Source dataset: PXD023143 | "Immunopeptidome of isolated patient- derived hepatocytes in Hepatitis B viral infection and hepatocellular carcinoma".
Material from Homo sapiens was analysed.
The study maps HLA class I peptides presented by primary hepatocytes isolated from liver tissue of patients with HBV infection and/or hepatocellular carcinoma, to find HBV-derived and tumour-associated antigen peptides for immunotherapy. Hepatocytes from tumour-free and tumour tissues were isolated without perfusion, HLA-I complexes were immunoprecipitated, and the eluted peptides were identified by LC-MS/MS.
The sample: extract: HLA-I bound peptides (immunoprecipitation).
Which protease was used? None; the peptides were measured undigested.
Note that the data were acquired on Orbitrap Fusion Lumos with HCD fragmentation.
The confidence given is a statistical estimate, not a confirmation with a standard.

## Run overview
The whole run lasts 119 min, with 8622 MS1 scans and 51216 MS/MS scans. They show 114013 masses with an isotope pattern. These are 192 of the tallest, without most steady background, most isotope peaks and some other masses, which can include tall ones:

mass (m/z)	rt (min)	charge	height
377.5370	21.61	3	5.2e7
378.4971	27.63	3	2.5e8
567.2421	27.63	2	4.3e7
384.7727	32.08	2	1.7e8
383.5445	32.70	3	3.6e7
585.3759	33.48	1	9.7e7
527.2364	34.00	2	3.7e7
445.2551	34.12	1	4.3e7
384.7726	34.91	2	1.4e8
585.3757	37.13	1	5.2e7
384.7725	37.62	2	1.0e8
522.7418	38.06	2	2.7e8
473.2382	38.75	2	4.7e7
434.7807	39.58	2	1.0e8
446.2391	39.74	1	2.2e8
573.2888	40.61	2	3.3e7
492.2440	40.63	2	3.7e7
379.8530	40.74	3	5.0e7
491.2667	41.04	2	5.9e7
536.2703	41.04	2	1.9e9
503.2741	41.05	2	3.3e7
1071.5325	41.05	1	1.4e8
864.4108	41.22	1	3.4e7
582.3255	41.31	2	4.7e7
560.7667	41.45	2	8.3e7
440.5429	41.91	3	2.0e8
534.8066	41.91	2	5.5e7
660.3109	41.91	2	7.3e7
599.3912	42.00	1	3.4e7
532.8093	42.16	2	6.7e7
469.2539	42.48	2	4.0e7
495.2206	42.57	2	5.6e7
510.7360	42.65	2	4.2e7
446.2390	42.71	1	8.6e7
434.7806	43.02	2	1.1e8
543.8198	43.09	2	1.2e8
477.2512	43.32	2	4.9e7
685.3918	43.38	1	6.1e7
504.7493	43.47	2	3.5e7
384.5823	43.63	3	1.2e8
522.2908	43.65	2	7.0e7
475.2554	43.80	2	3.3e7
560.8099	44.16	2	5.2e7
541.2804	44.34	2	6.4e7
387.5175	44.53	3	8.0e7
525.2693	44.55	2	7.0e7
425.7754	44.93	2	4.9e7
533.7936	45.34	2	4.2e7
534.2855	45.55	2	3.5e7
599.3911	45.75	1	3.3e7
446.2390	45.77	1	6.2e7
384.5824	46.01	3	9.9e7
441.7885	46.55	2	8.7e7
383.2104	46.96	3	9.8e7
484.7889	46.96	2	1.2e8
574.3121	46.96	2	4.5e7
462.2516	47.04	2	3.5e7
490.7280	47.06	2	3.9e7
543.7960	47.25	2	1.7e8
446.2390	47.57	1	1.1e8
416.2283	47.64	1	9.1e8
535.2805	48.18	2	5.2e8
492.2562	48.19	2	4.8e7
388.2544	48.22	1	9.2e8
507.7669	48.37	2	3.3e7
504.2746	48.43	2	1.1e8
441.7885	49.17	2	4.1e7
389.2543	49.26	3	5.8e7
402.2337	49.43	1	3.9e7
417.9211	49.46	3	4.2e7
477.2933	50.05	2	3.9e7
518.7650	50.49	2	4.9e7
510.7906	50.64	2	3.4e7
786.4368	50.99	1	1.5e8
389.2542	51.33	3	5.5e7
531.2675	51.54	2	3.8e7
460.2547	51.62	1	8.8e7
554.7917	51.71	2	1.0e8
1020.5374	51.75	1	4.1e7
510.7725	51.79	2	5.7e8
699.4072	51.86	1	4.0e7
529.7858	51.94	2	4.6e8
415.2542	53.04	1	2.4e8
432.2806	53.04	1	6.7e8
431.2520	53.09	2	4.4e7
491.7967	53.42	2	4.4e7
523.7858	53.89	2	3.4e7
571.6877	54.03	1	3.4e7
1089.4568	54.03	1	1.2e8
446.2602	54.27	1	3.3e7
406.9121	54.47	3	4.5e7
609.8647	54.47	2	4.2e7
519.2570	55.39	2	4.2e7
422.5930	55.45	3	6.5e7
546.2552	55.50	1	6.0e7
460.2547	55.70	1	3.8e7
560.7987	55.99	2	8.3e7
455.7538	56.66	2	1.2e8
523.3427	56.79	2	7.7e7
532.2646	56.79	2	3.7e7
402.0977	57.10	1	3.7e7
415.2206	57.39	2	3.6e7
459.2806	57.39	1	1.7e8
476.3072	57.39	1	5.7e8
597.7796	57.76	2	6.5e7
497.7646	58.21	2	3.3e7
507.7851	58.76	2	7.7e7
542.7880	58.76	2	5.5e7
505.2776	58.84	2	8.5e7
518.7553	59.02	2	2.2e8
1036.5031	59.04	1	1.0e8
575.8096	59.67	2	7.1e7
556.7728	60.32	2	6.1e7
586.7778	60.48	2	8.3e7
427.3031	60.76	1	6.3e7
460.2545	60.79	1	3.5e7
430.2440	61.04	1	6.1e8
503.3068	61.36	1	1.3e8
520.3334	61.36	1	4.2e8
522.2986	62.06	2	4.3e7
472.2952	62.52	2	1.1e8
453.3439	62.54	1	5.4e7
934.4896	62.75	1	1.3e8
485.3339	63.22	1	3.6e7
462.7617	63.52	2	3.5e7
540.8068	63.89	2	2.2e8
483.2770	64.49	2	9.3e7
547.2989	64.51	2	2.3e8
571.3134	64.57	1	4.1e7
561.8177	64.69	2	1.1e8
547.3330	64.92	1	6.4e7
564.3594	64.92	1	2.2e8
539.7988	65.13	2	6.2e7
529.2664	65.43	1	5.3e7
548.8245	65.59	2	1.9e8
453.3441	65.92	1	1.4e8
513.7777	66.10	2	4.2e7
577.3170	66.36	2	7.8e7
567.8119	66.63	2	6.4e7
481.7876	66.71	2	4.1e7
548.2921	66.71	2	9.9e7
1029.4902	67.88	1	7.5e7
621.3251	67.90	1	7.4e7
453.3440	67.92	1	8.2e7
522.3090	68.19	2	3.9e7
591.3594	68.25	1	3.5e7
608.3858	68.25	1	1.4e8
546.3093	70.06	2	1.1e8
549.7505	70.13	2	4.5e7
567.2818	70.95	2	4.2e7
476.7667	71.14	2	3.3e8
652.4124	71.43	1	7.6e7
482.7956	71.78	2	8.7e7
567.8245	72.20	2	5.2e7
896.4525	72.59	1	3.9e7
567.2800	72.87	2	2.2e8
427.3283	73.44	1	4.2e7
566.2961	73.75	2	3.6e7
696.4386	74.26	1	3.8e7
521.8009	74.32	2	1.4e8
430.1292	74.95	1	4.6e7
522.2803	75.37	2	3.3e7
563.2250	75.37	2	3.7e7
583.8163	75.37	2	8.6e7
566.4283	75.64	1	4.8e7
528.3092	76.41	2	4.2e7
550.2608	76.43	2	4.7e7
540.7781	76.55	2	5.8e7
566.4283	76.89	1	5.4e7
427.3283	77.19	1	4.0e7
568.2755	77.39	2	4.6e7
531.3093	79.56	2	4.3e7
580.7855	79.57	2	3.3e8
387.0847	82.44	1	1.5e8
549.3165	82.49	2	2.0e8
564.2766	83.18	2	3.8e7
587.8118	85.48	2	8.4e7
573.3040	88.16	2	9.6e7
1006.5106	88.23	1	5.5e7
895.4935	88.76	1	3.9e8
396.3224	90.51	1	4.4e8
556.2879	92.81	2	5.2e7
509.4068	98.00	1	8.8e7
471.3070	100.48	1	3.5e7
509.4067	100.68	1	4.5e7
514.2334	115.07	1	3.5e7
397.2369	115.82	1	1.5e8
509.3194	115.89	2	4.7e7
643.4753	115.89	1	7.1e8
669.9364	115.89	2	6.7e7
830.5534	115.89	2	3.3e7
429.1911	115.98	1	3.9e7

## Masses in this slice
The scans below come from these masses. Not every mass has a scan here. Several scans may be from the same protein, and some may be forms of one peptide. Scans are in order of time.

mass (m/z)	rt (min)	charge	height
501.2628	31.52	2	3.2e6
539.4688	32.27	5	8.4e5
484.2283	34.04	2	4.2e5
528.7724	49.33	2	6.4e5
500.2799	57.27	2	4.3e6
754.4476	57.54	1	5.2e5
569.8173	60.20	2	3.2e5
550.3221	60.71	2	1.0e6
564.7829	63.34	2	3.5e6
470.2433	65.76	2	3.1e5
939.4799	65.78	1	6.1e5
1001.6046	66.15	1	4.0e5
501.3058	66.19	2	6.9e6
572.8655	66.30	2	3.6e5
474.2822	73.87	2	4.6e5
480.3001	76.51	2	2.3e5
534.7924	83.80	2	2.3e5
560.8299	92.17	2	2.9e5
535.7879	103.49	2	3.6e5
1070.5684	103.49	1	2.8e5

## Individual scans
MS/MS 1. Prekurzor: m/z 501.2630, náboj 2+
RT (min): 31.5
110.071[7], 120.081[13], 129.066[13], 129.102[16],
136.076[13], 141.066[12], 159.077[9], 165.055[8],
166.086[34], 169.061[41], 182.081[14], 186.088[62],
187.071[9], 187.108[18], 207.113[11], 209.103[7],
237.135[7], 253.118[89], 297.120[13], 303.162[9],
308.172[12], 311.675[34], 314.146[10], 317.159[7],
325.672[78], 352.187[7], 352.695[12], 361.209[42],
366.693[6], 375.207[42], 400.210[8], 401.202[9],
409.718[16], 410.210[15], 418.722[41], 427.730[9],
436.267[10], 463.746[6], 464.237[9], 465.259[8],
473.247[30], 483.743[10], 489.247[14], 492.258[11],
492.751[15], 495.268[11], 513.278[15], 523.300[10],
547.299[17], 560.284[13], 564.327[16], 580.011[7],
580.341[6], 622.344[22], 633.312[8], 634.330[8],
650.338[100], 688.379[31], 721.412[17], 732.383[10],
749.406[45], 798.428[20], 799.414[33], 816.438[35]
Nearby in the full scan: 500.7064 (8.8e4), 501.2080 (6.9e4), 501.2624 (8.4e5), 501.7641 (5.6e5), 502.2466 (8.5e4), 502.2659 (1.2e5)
Interpretation: GQQKAHVSF
Probability: 99%
Next best: nothing close
Peak labels:
- imm H, 110.071
- imm F, 120.081
- y1, 166.086
- b2-NH3, 169.061
- b2, 186.088
- int(VS), 187.108
- int(AH), 209.103
- int(HV), 237.135
- y2, 253.118
- b3-NH3, 297.120
- int(AHV), 308.172
- b3, 314.146
- b6-NH3(2+), 317.159
- b6(2+), 325.672
- y3, 352.187
- b7-NH3(2+), 366.693
- b7(2+), 375.207
- y7-NH3(2+), 400.210
- b8-H2O(2+), 409.718
- b8-NH3(2+), 410.210
- b8(2+), 418.722
- int(KAHV), 436.267
- y8-H2O(2+), 463.746
- y8-NH3(2+), 464.237
- int(QKAH), 465.259
- y4, 489.247
- parent-H2O(2+), 492.258
- parent-NH3(2+), 492.751
- b5-H2O, 495.268
- b5, 513.278
- y5, 560.284
- a6, 622.344
- b6-NH3, 633.312
- b6, 650.338
- y6, 688.379
- a7, 721.412
- b7-NH3, 732.383
- b7, 749.406
- y7-H2O, 798.428
- y7-NH3, 799.414
- y7, 816.438

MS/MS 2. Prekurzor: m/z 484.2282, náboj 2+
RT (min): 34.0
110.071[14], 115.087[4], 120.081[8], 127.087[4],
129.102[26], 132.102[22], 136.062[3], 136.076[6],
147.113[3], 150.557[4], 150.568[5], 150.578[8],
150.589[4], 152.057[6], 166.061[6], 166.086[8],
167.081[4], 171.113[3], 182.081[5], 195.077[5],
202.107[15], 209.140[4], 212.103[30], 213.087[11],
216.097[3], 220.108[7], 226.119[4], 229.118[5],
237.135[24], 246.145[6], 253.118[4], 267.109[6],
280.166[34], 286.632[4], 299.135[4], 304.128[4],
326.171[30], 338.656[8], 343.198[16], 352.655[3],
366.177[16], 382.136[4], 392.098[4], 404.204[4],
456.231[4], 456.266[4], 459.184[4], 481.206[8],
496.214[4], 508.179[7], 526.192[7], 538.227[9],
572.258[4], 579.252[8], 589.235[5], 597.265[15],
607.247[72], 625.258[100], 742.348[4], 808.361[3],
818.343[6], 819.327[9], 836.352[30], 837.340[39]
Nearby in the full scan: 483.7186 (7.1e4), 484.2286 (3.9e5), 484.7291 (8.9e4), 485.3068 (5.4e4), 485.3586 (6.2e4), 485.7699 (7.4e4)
Interpretation: VHEDGSPNL
Probability: 99%
Next best: nothing close
Peak labels:
- imm H, 110.071
- y1, 132.102
- a2, 209.140
- int(PN), 212.103
- y2-NH3, 229.118
- b2, 237.135
- y2, 246.145
- int(HE), 267.109
- int(SPN), 299.135
- b6-H2O(2+), 304.128
- y3-NH3, 326.171
- y3, 343.198
- b7-H2O(2+), 352.655
- b3, 366.177
- int(HED), 382.136
- b4, 481.206
- b5, 538.227
- a6, 597.265
- b6-H2O, 607.247
- b6, 625.258
- a8, 808.361
- b8-H2O, 818.343
- b8-NH3, 819.327
- b8, 836.352

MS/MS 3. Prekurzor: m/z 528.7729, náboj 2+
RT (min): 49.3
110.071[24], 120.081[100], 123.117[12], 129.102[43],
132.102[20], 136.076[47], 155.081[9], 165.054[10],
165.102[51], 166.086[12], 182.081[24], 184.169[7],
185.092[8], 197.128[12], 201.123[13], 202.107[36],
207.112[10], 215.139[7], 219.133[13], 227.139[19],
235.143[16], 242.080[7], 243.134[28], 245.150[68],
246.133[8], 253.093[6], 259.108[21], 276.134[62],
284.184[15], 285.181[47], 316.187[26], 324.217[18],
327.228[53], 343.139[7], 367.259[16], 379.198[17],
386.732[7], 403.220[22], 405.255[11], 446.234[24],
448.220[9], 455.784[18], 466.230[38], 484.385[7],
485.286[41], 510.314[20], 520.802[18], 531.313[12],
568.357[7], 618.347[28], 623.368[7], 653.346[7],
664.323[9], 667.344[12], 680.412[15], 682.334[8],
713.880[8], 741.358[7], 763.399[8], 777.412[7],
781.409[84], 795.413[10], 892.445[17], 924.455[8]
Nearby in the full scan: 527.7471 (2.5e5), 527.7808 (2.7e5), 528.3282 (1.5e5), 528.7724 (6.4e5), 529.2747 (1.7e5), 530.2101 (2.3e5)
Interpretation: FQYSKSPSL
Probability: 99%
Next best: nothing close
Peak labels:
- imm F, 120.081
- y1, 132.102
- imm Y, 136.076
- y2-H2O, 201.123
- y2, 219.133
- b2-NH3, 259.108
- b2, 276.134
- y3, 316.187
- int(YSK), 379.198
- y4, 403.220
- y8-H2O(2+), 446.234
- int(YSKS), 466.230
- y5, 531.313
- y6, 618.347
- b6, 741.358
- y7-H2O, 763.399
- y7, 781.409
- y8-NH3, 892.445

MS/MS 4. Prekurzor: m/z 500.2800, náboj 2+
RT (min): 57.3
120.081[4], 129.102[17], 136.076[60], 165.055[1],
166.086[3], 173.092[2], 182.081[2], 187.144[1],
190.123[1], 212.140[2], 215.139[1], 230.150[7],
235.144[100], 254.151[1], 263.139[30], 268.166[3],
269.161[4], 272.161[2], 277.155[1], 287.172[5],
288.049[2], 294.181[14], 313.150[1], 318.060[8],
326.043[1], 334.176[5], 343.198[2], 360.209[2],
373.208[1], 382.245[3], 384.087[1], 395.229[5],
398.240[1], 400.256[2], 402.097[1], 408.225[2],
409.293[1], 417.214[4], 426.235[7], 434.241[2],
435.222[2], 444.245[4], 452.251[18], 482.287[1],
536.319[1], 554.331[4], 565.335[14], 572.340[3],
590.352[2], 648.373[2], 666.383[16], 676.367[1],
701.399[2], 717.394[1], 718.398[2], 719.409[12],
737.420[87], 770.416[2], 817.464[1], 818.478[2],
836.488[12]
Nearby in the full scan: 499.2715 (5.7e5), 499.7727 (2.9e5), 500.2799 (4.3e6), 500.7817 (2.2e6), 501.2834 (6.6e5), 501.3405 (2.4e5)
Interpretation: YVATIGTKF
Probability: 99%
Next best: nothing close
Peak labels:
- imm F, 120.081
- imm Y, 136.076
- y1, 166.086
- int(AT), 173.092
- int(TI-CO), 187.144
- int(TK-H2O), 212.140
- int(TI), 215.139
- int(TK), 230.150
- a2, 235.144
- int(VAT-H2O), 254.151
- b2, 263.139
- int(GTK-H2O), 269.161
- int(VAT), 272.161
- y2-NH3, 277.155
- int(GTK), 287.172
- y2, 294.181
- b3, 334.176
- int(ATIG), 343.198
- y7-H2O(2+), 360.209
- int(TIGT), 373.208
- y3, 395.229
- int(IGTK), 400.256
- b4-H2O, 417.214
- y4-H2O, 434.241
- b4, 435.222
- y4, 452.251
- y5, 565.335
- y6-H2O, 648.373
- y6, 666.383
- y7-H2O, 719.409
- y7, 737.420
- y8-H2O, 818.478
- y8, 836.488

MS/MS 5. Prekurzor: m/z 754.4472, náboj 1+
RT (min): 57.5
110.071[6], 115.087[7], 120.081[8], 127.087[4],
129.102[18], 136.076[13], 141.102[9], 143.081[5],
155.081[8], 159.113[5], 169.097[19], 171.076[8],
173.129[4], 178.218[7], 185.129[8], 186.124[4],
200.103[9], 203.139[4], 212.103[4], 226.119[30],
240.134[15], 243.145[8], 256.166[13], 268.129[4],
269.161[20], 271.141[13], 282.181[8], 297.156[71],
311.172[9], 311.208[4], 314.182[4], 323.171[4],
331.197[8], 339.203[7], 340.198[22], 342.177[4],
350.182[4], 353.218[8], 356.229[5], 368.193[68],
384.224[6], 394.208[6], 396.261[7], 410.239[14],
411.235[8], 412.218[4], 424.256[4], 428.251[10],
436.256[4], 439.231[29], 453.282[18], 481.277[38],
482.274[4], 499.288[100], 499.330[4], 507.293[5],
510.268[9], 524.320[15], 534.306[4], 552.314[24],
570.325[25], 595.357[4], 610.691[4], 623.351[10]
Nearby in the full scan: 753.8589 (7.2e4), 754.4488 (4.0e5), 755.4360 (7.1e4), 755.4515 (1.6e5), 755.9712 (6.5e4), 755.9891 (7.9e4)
Interpretation: LAAPGAALA
Probability: 50%
Next best: LAPAGAAAL (prob. 30%); ALAPQAAL (prob. 10%)
More than one peptide fits the precursor and some of the fragments.
Peak labels, taking the likeliest candidate:
- b2, 185.129
- int(GAA), 200.103
- y2, 203.139
- int(APG), 226.119
- int(AAP), 240.134
- b3, 256.166
- int(AAPG), 297.156
- b4, 353.218
- b5, 410.239
- a6, 453.282
- b6, 481.277
- y6, 499.288
- a7, 524.320
- b7-H2O, 534.306
- b7, 552.314
- y7, 570.325

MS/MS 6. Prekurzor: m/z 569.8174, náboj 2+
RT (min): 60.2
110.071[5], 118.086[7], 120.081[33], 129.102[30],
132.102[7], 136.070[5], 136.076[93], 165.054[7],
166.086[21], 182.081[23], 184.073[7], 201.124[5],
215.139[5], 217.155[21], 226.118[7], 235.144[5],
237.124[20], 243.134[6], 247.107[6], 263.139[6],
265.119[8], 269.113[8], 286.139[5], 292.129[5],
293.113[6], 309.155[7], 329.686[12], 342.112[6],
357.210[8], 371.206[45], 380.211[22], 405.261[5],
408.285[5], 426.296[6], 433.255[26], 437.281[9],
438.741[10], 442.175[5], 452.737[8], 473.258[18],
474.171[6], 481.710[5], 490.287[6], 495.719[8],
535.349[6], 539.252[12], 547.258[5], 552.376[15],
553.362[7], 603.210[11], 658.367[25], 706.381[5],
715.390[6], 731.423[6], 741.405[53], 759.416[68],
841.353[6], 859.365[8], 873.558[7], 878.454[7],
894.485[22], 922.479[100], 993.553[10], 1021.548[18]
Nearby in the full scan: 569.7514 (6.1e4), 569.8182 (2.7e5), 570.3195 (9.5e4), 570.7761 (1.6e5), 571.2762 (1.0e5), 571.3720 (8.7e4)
Interpretation: RYLPQTYVV
Probability: 99%
Next best: nothing close
Peak labels:
- y1, 118.086
- imm Y, 136.076
- y2, 217.155
- int(PQ), 226.118
- int(YV-CO), 235.144
- int(TY-CO), 237.124
- int(TY-H2O), 247.107
- int(YV), 263.139
- int(TY), 265.119
- b5(2+), 329.686
- b6-H2O(2+), 371.206
- a3, 405.261
- b3, 433.255
- b7-H2O(2+), 452.737
- b5, 658.367
- y6, 706.381
- a6, 731.423
- b6-H2O, 741.405
- b6, 759.416
- a7, 894.485
- b7, 922.479
- a8, 993.553
- b8, 1021.548

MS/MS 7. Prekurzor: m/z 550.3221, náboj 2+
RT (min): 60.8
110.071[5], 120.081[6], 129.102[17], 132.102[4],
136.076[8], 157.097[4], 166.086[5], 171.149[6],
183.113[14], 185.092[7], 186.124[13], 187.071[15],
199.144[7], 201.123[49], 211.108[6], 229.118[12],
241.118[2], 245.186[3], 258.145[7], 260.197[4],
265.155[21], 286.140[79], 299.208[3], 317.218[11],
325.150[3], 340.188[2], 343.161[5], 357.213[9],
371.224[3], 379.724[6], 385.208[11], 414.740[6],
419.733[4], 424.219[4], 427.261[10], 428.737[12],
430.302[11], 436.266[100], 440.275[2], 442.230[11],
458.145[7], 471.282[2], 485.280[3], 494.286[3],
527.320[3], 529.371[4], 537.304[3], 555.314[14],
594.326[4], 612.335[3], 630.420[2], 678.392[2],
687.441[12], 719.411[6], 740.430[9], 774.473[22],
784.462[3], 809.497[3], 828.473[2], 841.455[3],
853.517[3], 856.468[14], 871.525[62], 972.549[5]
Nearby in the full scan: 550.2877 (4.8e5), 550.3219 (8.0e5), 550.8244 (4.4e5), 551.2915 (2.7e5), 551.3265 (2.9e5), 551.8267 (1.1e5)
Interpretation: EVPSGTVIGKL
Probability: 99%
Next best: nothing close
Peak labels:
- y1, 132.102
- int(PS-CO), 157.097
- int(PS), 185.092
- int(GK), 186.124
- a2, 201.123
- b2-H2O, 211.108
- b2, 229.118
- int(GTV), 258.145
- y2, 260.197
- y3-H2O, 299.208
- y3, 317.218
- int(PSGT), 343.161
- y9-H2O(2+), 427.261
- y4, 430.302
- y9(2+), 436.266
- int(PSGTV), 442.230
- y5, 529.371
- int(PSGTVI), 555.314
- y6, 630.420
- y7, 687.441
- y8, 774.473
- y9-H2O, 853.517
- y9, 871.525

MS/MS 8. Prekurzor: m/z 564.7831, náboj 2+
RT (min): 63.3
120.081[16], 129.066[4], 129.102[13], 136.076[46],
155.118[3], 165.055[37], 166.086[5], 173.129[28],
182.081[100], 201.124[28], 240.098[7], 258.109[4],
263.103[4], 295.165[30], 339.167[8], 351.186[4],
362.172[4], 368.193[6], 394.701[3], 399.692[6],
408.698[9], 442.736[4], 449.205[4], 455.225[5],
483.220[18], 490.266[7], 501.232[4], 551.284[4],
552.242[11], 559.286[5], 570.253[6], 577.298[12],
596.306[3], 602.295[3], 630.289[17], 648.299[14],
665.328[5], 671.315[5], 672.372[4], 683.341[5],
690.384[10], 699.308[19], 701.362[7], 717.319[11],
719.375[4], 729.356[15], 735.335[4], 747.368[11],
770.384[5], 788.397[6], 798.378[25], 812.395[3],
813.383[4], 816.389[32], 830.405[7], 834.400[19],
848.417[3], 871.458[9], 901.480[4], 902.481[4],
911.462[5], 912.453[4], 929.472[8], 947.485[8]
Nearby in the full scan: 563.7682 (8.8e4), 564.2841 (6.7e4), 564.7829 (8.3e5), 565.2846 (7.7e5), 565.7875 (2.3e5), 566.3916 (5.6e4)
Interpretation: EQKDFVSLY
Probability: 99%
Next best: nothing close
Peak labels:
- imm F, 120.081
- imm Y, 136.076
- int(SL-CO), 173.129
- y1, 182.081
- int(SL), 201.124
- b2-H2O, 240.098
- b2, 258.109
- int(DF), 263.103
- y2, 295.165
- int(DFV), 362.172
- b3-H2O, 368.193
- b7-H2O(2+), 408.698
- int(DFVS), 449.205
- b4-H2O, 483.220
- int(KDFV), 490.266
- b4, 501.232
- b5-H2O, 630.289
- b5, 648.299
- a6, 719.375
- b6-H2O, 729.356
- b6, 747.368
- b7-H2O, 816.389
- b7, 834.400
- y7, 871.458
- b8-H2O, 929.472
- b8, 947.485

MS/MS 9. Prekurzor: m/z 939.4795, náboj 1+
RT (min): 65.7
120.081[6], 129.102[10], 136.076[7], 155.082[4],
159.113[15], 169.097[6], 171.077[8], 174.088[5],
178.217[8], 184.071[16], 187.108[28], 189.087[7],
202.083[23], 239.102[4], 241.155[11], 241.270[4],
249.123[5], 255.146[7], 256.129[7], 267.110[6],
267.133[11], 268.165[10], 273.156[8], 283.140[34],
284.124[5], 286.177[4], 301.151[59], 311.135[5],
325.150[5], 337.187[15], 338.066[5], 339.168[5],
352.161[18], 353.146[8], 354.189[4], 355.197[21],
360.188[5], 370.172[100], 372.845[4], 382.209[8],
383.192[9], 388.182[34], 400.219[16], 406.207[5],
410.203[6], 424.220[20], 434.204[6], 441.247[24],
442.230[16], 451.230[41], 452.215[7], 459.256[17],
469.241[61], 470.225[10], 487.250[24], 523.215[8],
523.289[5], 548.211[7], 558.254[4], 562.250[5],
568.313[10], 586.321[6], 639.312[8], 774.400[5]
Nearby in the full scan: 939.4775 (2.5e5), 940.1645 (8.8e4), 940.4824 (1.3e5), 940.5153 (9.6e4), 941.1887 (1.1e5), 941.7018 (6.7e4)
Interpretation: SVNSVVSTF
Probability: 99%
Next best: nothing close
Peak labels:
- imm F, 120.081
- a2, 159.113
- int(ST-H2O), 171.077
- int(NS-CO), 174.088
- int(NS-H2O), 184.071
- b2, 187.108
- int(ST), 189.087
- int(NS), 202.083
- y2-H2O, 249.123
- y2, 267.133
- int(SVV-H2O), 268.165
- a3, 273.156
- int(SVV), 286.177
- b3, 301.151
- a4, 360.188
- b4-H2O, 370.172
- b4, 388.182
- int(VNSV), 400.219
- a5, 459.256
- b5-H2O, 469.241
- b5-NH3, 470.225
- b5, 487.250
- b6-H2O, 568.313
- b6, 586.321
- b8, 774.400

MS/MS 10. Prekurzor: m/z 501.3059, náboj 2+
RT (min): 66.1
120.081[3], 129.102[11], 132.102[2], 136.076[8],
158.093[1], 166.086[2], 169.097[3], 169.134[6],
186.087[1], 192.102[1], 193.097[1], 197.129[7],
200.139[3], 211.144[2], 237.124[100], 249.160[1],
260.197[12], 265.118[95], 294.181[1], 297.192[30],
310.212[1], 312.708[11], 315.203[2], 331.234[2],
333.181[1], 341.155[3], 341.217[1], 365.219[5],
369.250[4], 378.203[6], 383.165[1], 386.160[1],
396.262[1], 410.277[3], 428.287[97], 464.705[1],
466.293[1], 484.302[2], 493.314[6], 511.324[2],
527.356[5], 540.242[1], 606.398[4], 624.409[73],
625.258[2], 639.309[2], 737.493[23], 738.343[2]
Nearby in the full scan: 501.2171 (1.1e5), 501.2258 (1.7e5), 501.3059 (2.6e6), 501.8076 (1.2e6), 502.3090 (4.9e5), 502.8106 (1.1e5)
Interpretation: TYIPVPAKI
Probability: 99%
Next best: nothing close
Peak labels:
- y1, 132.102
- imm Y, 136.076
- int(PA), 169.097
- int(PV-CO), 169.134
- int(PV), 197.129
- int(AK), 200.139
- int(IP), 211.144
- a2, 237.124
- y2, 260.197
- b2, 265.118
- int(PVP), 294.181
- int(PAK), 297.192
- int(IPV), 310.212
- y6(2+), 312.708
- y3, 331.234
- int(PVPA), 365.219
- y7(2+), 369.250
- b3, 378.203
- int(VPAK), 396.262
- y4-H2O, 410.277
- y4, 428.287
- int(PVPAK), 493.314
- y5, 527.356
- y6, 624.409
- y7, 737.493

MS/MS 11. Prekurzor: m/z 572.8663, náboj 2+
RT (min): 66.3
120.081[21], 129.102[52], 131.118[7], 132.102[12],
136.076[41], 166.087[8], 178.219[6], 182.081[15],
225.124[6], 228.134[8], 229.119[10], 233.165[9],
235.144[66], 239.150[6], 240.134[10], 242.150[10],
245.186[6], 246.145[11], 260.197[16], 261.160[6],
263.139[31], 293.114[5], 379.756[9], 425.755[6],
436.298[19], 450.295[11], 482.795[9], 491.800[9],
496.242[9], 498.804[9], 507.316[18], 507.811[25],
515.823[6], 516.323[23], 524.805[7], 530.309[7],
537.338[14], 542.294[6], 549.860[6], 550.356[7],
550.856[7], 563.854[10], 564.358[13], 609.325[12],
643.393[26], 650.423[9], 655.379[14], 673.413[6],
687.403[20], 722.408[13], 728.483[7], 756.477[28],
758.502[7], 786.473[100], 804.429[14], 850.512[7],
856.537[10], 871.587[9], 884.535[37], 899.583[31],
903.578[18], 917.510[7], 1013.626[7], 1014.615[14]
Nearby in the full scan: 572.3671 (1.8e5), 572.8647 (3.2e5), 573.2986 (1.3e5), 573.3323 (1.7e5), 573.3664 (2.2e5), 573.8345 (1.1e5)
Interpretation: LQKRFILNL
Probability: 99%
Next best: nothing close
Peak labels:
- imm F, 120.081
- y1, 132.102
- b2-NH3, 225.124
- y2-H2O, 228.134
- y2-NH3, 229.119
- b2, 242.150
- y2, 246.145
- b7(2+), 450.295
- b8-NH3(2+), 498.804
- b8(2+), 507.316
- y8-NH3(2+), 507.811
- y8(2+), 516.323
- parent-H2O(2+), 563.854
- parent-H2O(2+) 13C, 564.358
- b5, 673.413
- a7, 871.587
- b7, 899.583
- y7, 903.578
- b8, 1013.626
- y8-NH3, 1014.615

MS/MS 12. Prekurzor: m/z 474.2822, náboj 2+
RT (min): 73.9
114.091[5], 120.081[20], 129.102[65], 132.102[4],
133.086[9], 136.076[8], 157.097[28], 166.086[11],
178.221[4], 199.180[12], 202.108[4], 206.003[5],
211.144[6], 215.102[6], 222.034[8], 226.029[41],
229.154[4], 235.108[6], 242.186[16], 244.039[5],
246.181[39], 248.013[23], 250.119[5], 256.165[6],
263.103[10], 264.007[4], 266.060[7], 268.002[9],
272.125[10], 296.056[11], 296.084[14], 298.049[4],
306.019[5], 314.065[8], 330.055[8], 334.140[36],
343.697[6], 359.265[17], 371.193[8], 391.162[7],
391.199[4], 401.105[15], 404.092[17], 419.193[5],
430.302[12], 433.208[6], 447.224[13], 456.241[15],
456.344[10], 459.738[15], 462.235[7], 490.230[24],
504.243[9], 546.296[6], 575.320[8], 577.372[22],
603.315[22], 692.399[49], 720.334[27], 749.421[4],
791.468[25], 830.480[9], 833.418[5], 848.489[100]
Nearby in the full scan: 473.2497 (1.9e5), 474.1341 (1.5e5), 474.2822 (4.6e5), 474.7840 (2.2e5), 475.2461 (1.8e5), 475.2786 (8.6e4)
Interpretation: VGVDFALKV
Probability: 99%
Next best: nothing close
Peak labels:
- imm F, 120.081
- a2, 129.102
- b2, 157.097
- int(VD), 215.102
- y2-NH3, 229.154
- int(DF-CO), 235.108
- int(LK), 242.186
- y2, 246.181
- b3, 256.165
- int(DF), 263.103
- int(GVD), 272.125
- int(DFA), 334.140
- y3, 359.265
- b4, 371.193
- int(GVDF), 419.193
- y4, 430.302
- int(VDFA), 433.208
- int(DFAL), 447.224
- y5, 577.372
- y6, 692.399
- y7, 791.468
- b8, 830.480
- y8, 848.489

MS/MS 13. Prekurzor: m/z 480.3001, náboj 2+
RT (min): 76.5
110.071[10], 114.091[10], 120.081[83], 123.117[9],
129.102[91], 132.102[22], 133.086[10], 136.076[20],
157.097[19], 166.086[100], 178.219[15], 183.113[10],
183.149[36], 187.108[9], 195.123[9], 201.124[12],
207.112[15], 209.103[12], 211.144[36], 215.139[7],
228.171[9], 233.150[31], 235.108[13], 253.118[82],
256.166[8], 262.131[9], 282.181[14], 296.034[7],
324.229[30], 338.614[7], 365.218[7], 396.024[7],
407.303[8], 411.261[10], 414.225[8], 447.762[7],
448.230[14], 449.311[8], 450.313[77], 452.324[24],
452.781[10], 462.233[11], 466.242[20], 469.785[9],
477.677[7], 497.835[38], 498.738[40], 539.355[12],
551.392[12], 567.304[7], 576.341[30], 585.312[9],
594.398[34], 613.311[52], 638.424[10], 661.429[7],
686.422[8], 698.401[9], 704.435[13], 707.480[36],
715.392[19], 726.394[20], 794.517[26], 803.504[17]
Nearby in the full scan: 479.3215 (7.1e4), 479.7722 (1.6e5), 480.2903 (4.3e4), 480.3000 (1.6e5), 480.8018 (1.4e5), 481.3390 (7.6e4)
Interpretation: GVVKPLLSF
Probability: 99%
Next best: nothing close
Peak labels:
- imm F, 120.081
- a2, 129.102
- b2, 157.097
- y1, 166.086
- int(LS-H2O), 183.113
- int(PL-CO), 183.149
- int(LS), 201.124
- int(PL), 211.144
- a3, 228.171
- y2-H2O, 235.108
- y2, 253.118
- b3, 256.166
- int(PLL), 324.229
- int(PLLS), 411.261
- int(KPLL), 452.324
- y5, 576.341
- b6, 594.398
- y6-H2O, 686.422
- y6, 704.435
- b7, 707.480
- b8, 794.517
- y7, 803.504

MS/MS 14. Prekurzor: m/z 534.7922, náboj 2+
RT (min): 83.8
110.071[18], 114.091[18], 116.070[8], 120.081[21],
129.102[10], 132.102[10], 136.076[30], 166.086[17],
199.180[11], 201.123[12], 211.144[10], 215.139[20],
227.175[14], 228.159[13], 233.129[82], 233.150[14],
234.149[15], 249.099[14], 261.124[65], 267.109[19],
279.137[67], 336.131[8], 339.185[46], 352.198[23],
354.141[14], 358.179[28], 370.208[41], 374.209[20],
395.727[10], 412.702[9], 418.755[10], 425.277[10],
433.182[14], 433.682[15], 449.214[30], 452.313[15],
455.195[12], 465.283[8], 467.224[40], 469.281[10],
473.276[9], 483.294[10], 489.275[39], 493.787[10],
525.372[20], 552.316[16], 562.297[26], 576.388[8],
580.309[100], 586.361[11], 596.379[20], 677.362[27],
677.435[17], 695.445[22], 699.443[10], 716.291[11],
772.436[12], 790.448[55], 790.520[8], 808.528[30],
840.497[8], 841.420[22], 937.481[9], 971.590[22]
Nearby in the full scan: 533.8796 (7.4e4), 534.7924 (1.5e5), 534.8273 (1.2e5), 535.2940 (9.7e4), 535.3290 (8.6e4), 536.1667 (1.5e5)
Interpretation: EHSLLPLM(ox)L
Probability: 99%
Next best: nothing close
Peak labels:
- imm H, 110.071
- y1-H2O, 114.091
- y1, 132.102
- y2-CH4SO, 215.139
- b2-H2O, 249.099
- b2, 267.109
- y2, 279.137
- b3-H2O, 336.131
- b6(2+), 339.185
- b3, 354.141
- int(PLM(ox)), 358.179
- b7(2+), 395.727
- y4-CH4SO, 425.277
- b4-H2O, 449.214
- b4, 467.224
- y4, 489.275
- a5, 552.316
- b5-H2O, 562.297
- b5, 580.309
- b6, 677.362
- b7-H2O, 772.436
- b7, 790.448
- b8, 937.481
Likely interfering peptide: PYLVLLHTL, 2+, precursor 534.83. Ions: y2 233.150, b2 261.124, y3 370.208, b3 374.209, b4 473.276, y4 483.294, b5 586.361, y5 596.379, y6 695.445, b6 699.443, y7 808.528, y8 971.590

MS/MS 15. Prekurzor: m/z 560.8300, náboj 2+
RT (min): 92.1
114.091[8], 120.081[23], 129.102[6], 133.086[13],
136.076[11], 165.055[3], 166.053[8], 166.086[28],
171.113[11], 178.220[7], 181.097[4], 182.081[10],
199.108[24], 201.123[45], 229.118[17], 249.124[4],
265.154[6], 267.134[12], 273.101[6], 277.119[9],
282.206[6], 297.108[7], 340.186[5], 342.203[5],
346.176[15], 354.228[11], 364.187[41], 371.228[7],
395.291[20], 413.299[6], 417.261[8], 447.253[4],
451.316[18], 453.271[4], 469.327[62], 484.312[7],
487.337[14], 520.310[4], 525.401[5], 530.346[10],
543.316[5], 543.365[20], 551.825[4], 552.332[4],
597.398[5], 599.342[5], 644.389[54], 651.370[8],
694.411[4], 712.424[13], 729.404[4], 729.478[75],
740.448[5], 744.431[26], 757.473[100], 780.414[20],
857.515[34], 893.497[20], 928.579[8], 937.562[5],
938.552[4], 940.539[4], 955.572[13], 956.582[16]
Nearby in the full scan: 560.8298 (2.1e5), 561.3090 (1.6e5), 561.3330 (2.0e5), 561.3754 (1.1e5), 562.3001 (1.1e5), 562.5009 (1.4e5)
Interpretation: RFILNLPTF
Probability: 99%
Next best: nothing close
Peak labels:
- imm F, 120.081
- y1, 166.086
- y2-H2O, 249.124
- y2, 267.134
- y3-H2O, 346.176
- y3, 364.187
- b3, 417.261
- b4, 530.346
- parent-H2O(2+), 551.825
- parent-H2O(2+) 13C, 552.332
- b5, 644.389
- a6, 729.478
- b6-NH3, 740.448
- b6, 757.473
- b8-H2O, 937.562
- b8-NH3, 938.552
- b8, 955.572

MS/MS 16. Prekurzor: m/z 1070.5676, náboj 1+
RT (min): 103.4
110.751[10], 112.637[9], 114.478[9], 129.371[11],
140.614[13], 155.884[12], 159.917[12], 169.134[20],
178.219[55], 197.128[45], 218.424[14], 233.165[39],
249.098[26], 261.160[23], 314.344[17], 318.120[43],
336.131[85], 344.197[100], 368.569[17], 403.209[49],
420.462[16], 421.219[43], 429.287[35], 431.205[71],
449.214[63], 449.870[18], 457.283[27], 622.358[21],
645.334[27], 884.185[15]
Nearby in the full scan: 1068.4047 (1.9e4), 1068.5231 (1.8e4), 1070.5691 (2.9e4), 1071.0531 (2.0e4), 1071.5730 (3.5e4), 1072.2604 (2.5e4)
Interpretation: (pyro)-QHSIPVFIF
Probability: 99%
Next best: nothing close
Peak labels:
- b2, 249.098
- y2-H2O, 261.160
- b3, 336.131
- int(PVF), 344.197
- a4, 421.219
- b4-H2O, 431.205
- b4, 449.214
- int(IPVF), 457.283
- y5, 622.358
- b6, 645.334

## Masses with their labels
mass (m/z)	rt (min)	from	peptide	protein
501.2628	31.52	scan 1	GQQKAHVSF	ITIH2
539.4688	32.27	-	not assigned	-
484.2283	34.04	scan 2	VHEDGSPNL	NFATC1
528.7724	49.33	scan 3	FQYSKSPSL	CEP95
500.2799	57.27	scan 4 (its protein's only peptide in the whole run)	YVATIGTKF	RGN (rests on one peptide)
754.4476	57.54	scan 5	LAAPGAALA (uncertain)	-
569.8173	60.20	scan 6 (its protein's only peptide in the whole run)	RYLPQTYVV	ITM2A (rests on one peptide)
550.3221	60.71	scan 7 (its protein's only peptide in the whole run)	EVPSGTVIGKL	PCDH12 (rests on one peptide)
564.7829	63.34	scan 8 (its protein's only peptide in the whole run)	EQKDFVSLY	SPTLC2 (rests on one peptide)
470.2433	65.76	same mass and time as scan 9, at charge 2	SVNSVVSTF	WDR1
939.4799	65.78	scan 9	SVNSVVSTF	WDR1
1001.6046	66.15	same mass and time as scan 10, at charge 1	TYIPVPAKI	ST3GAL1
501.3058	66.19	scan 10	TYIPVPAKI	ST3GAL1
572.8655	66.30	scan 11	LQKRFILNL	PSMB2
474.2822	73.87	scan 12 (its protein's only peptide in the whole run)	VGVDFALKV	RAB29 (rests on one peptide)
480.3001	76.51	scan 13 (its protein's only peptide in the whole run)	GVVKPLLSF	KPNA4 (or a close relative) (rests on one peptide)
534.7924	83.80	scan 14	EHSLLPLM(ox)L	CEP95
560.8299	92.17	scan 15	RFILNLPTF	PSMB2
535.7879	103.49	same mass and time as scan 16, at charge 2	(pyro)-QHSIPVFIF	NT5C3A
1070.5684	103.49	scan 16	(pyro)-QHSIPVFIF	NT5C3A

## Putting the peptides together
- Scans 3 and 14: 2 peptides of Centrosomal protein of 95 kDa (CEP95, Q96GE4). These scans cover residues 562-570 and 813-821 of its 821 residues.
- Scans 11 and 15: 2 peptides of Proteasome subunit beta type-2 (PSMB2, P49721). These scans cover residues 167-178 of its 201 residues.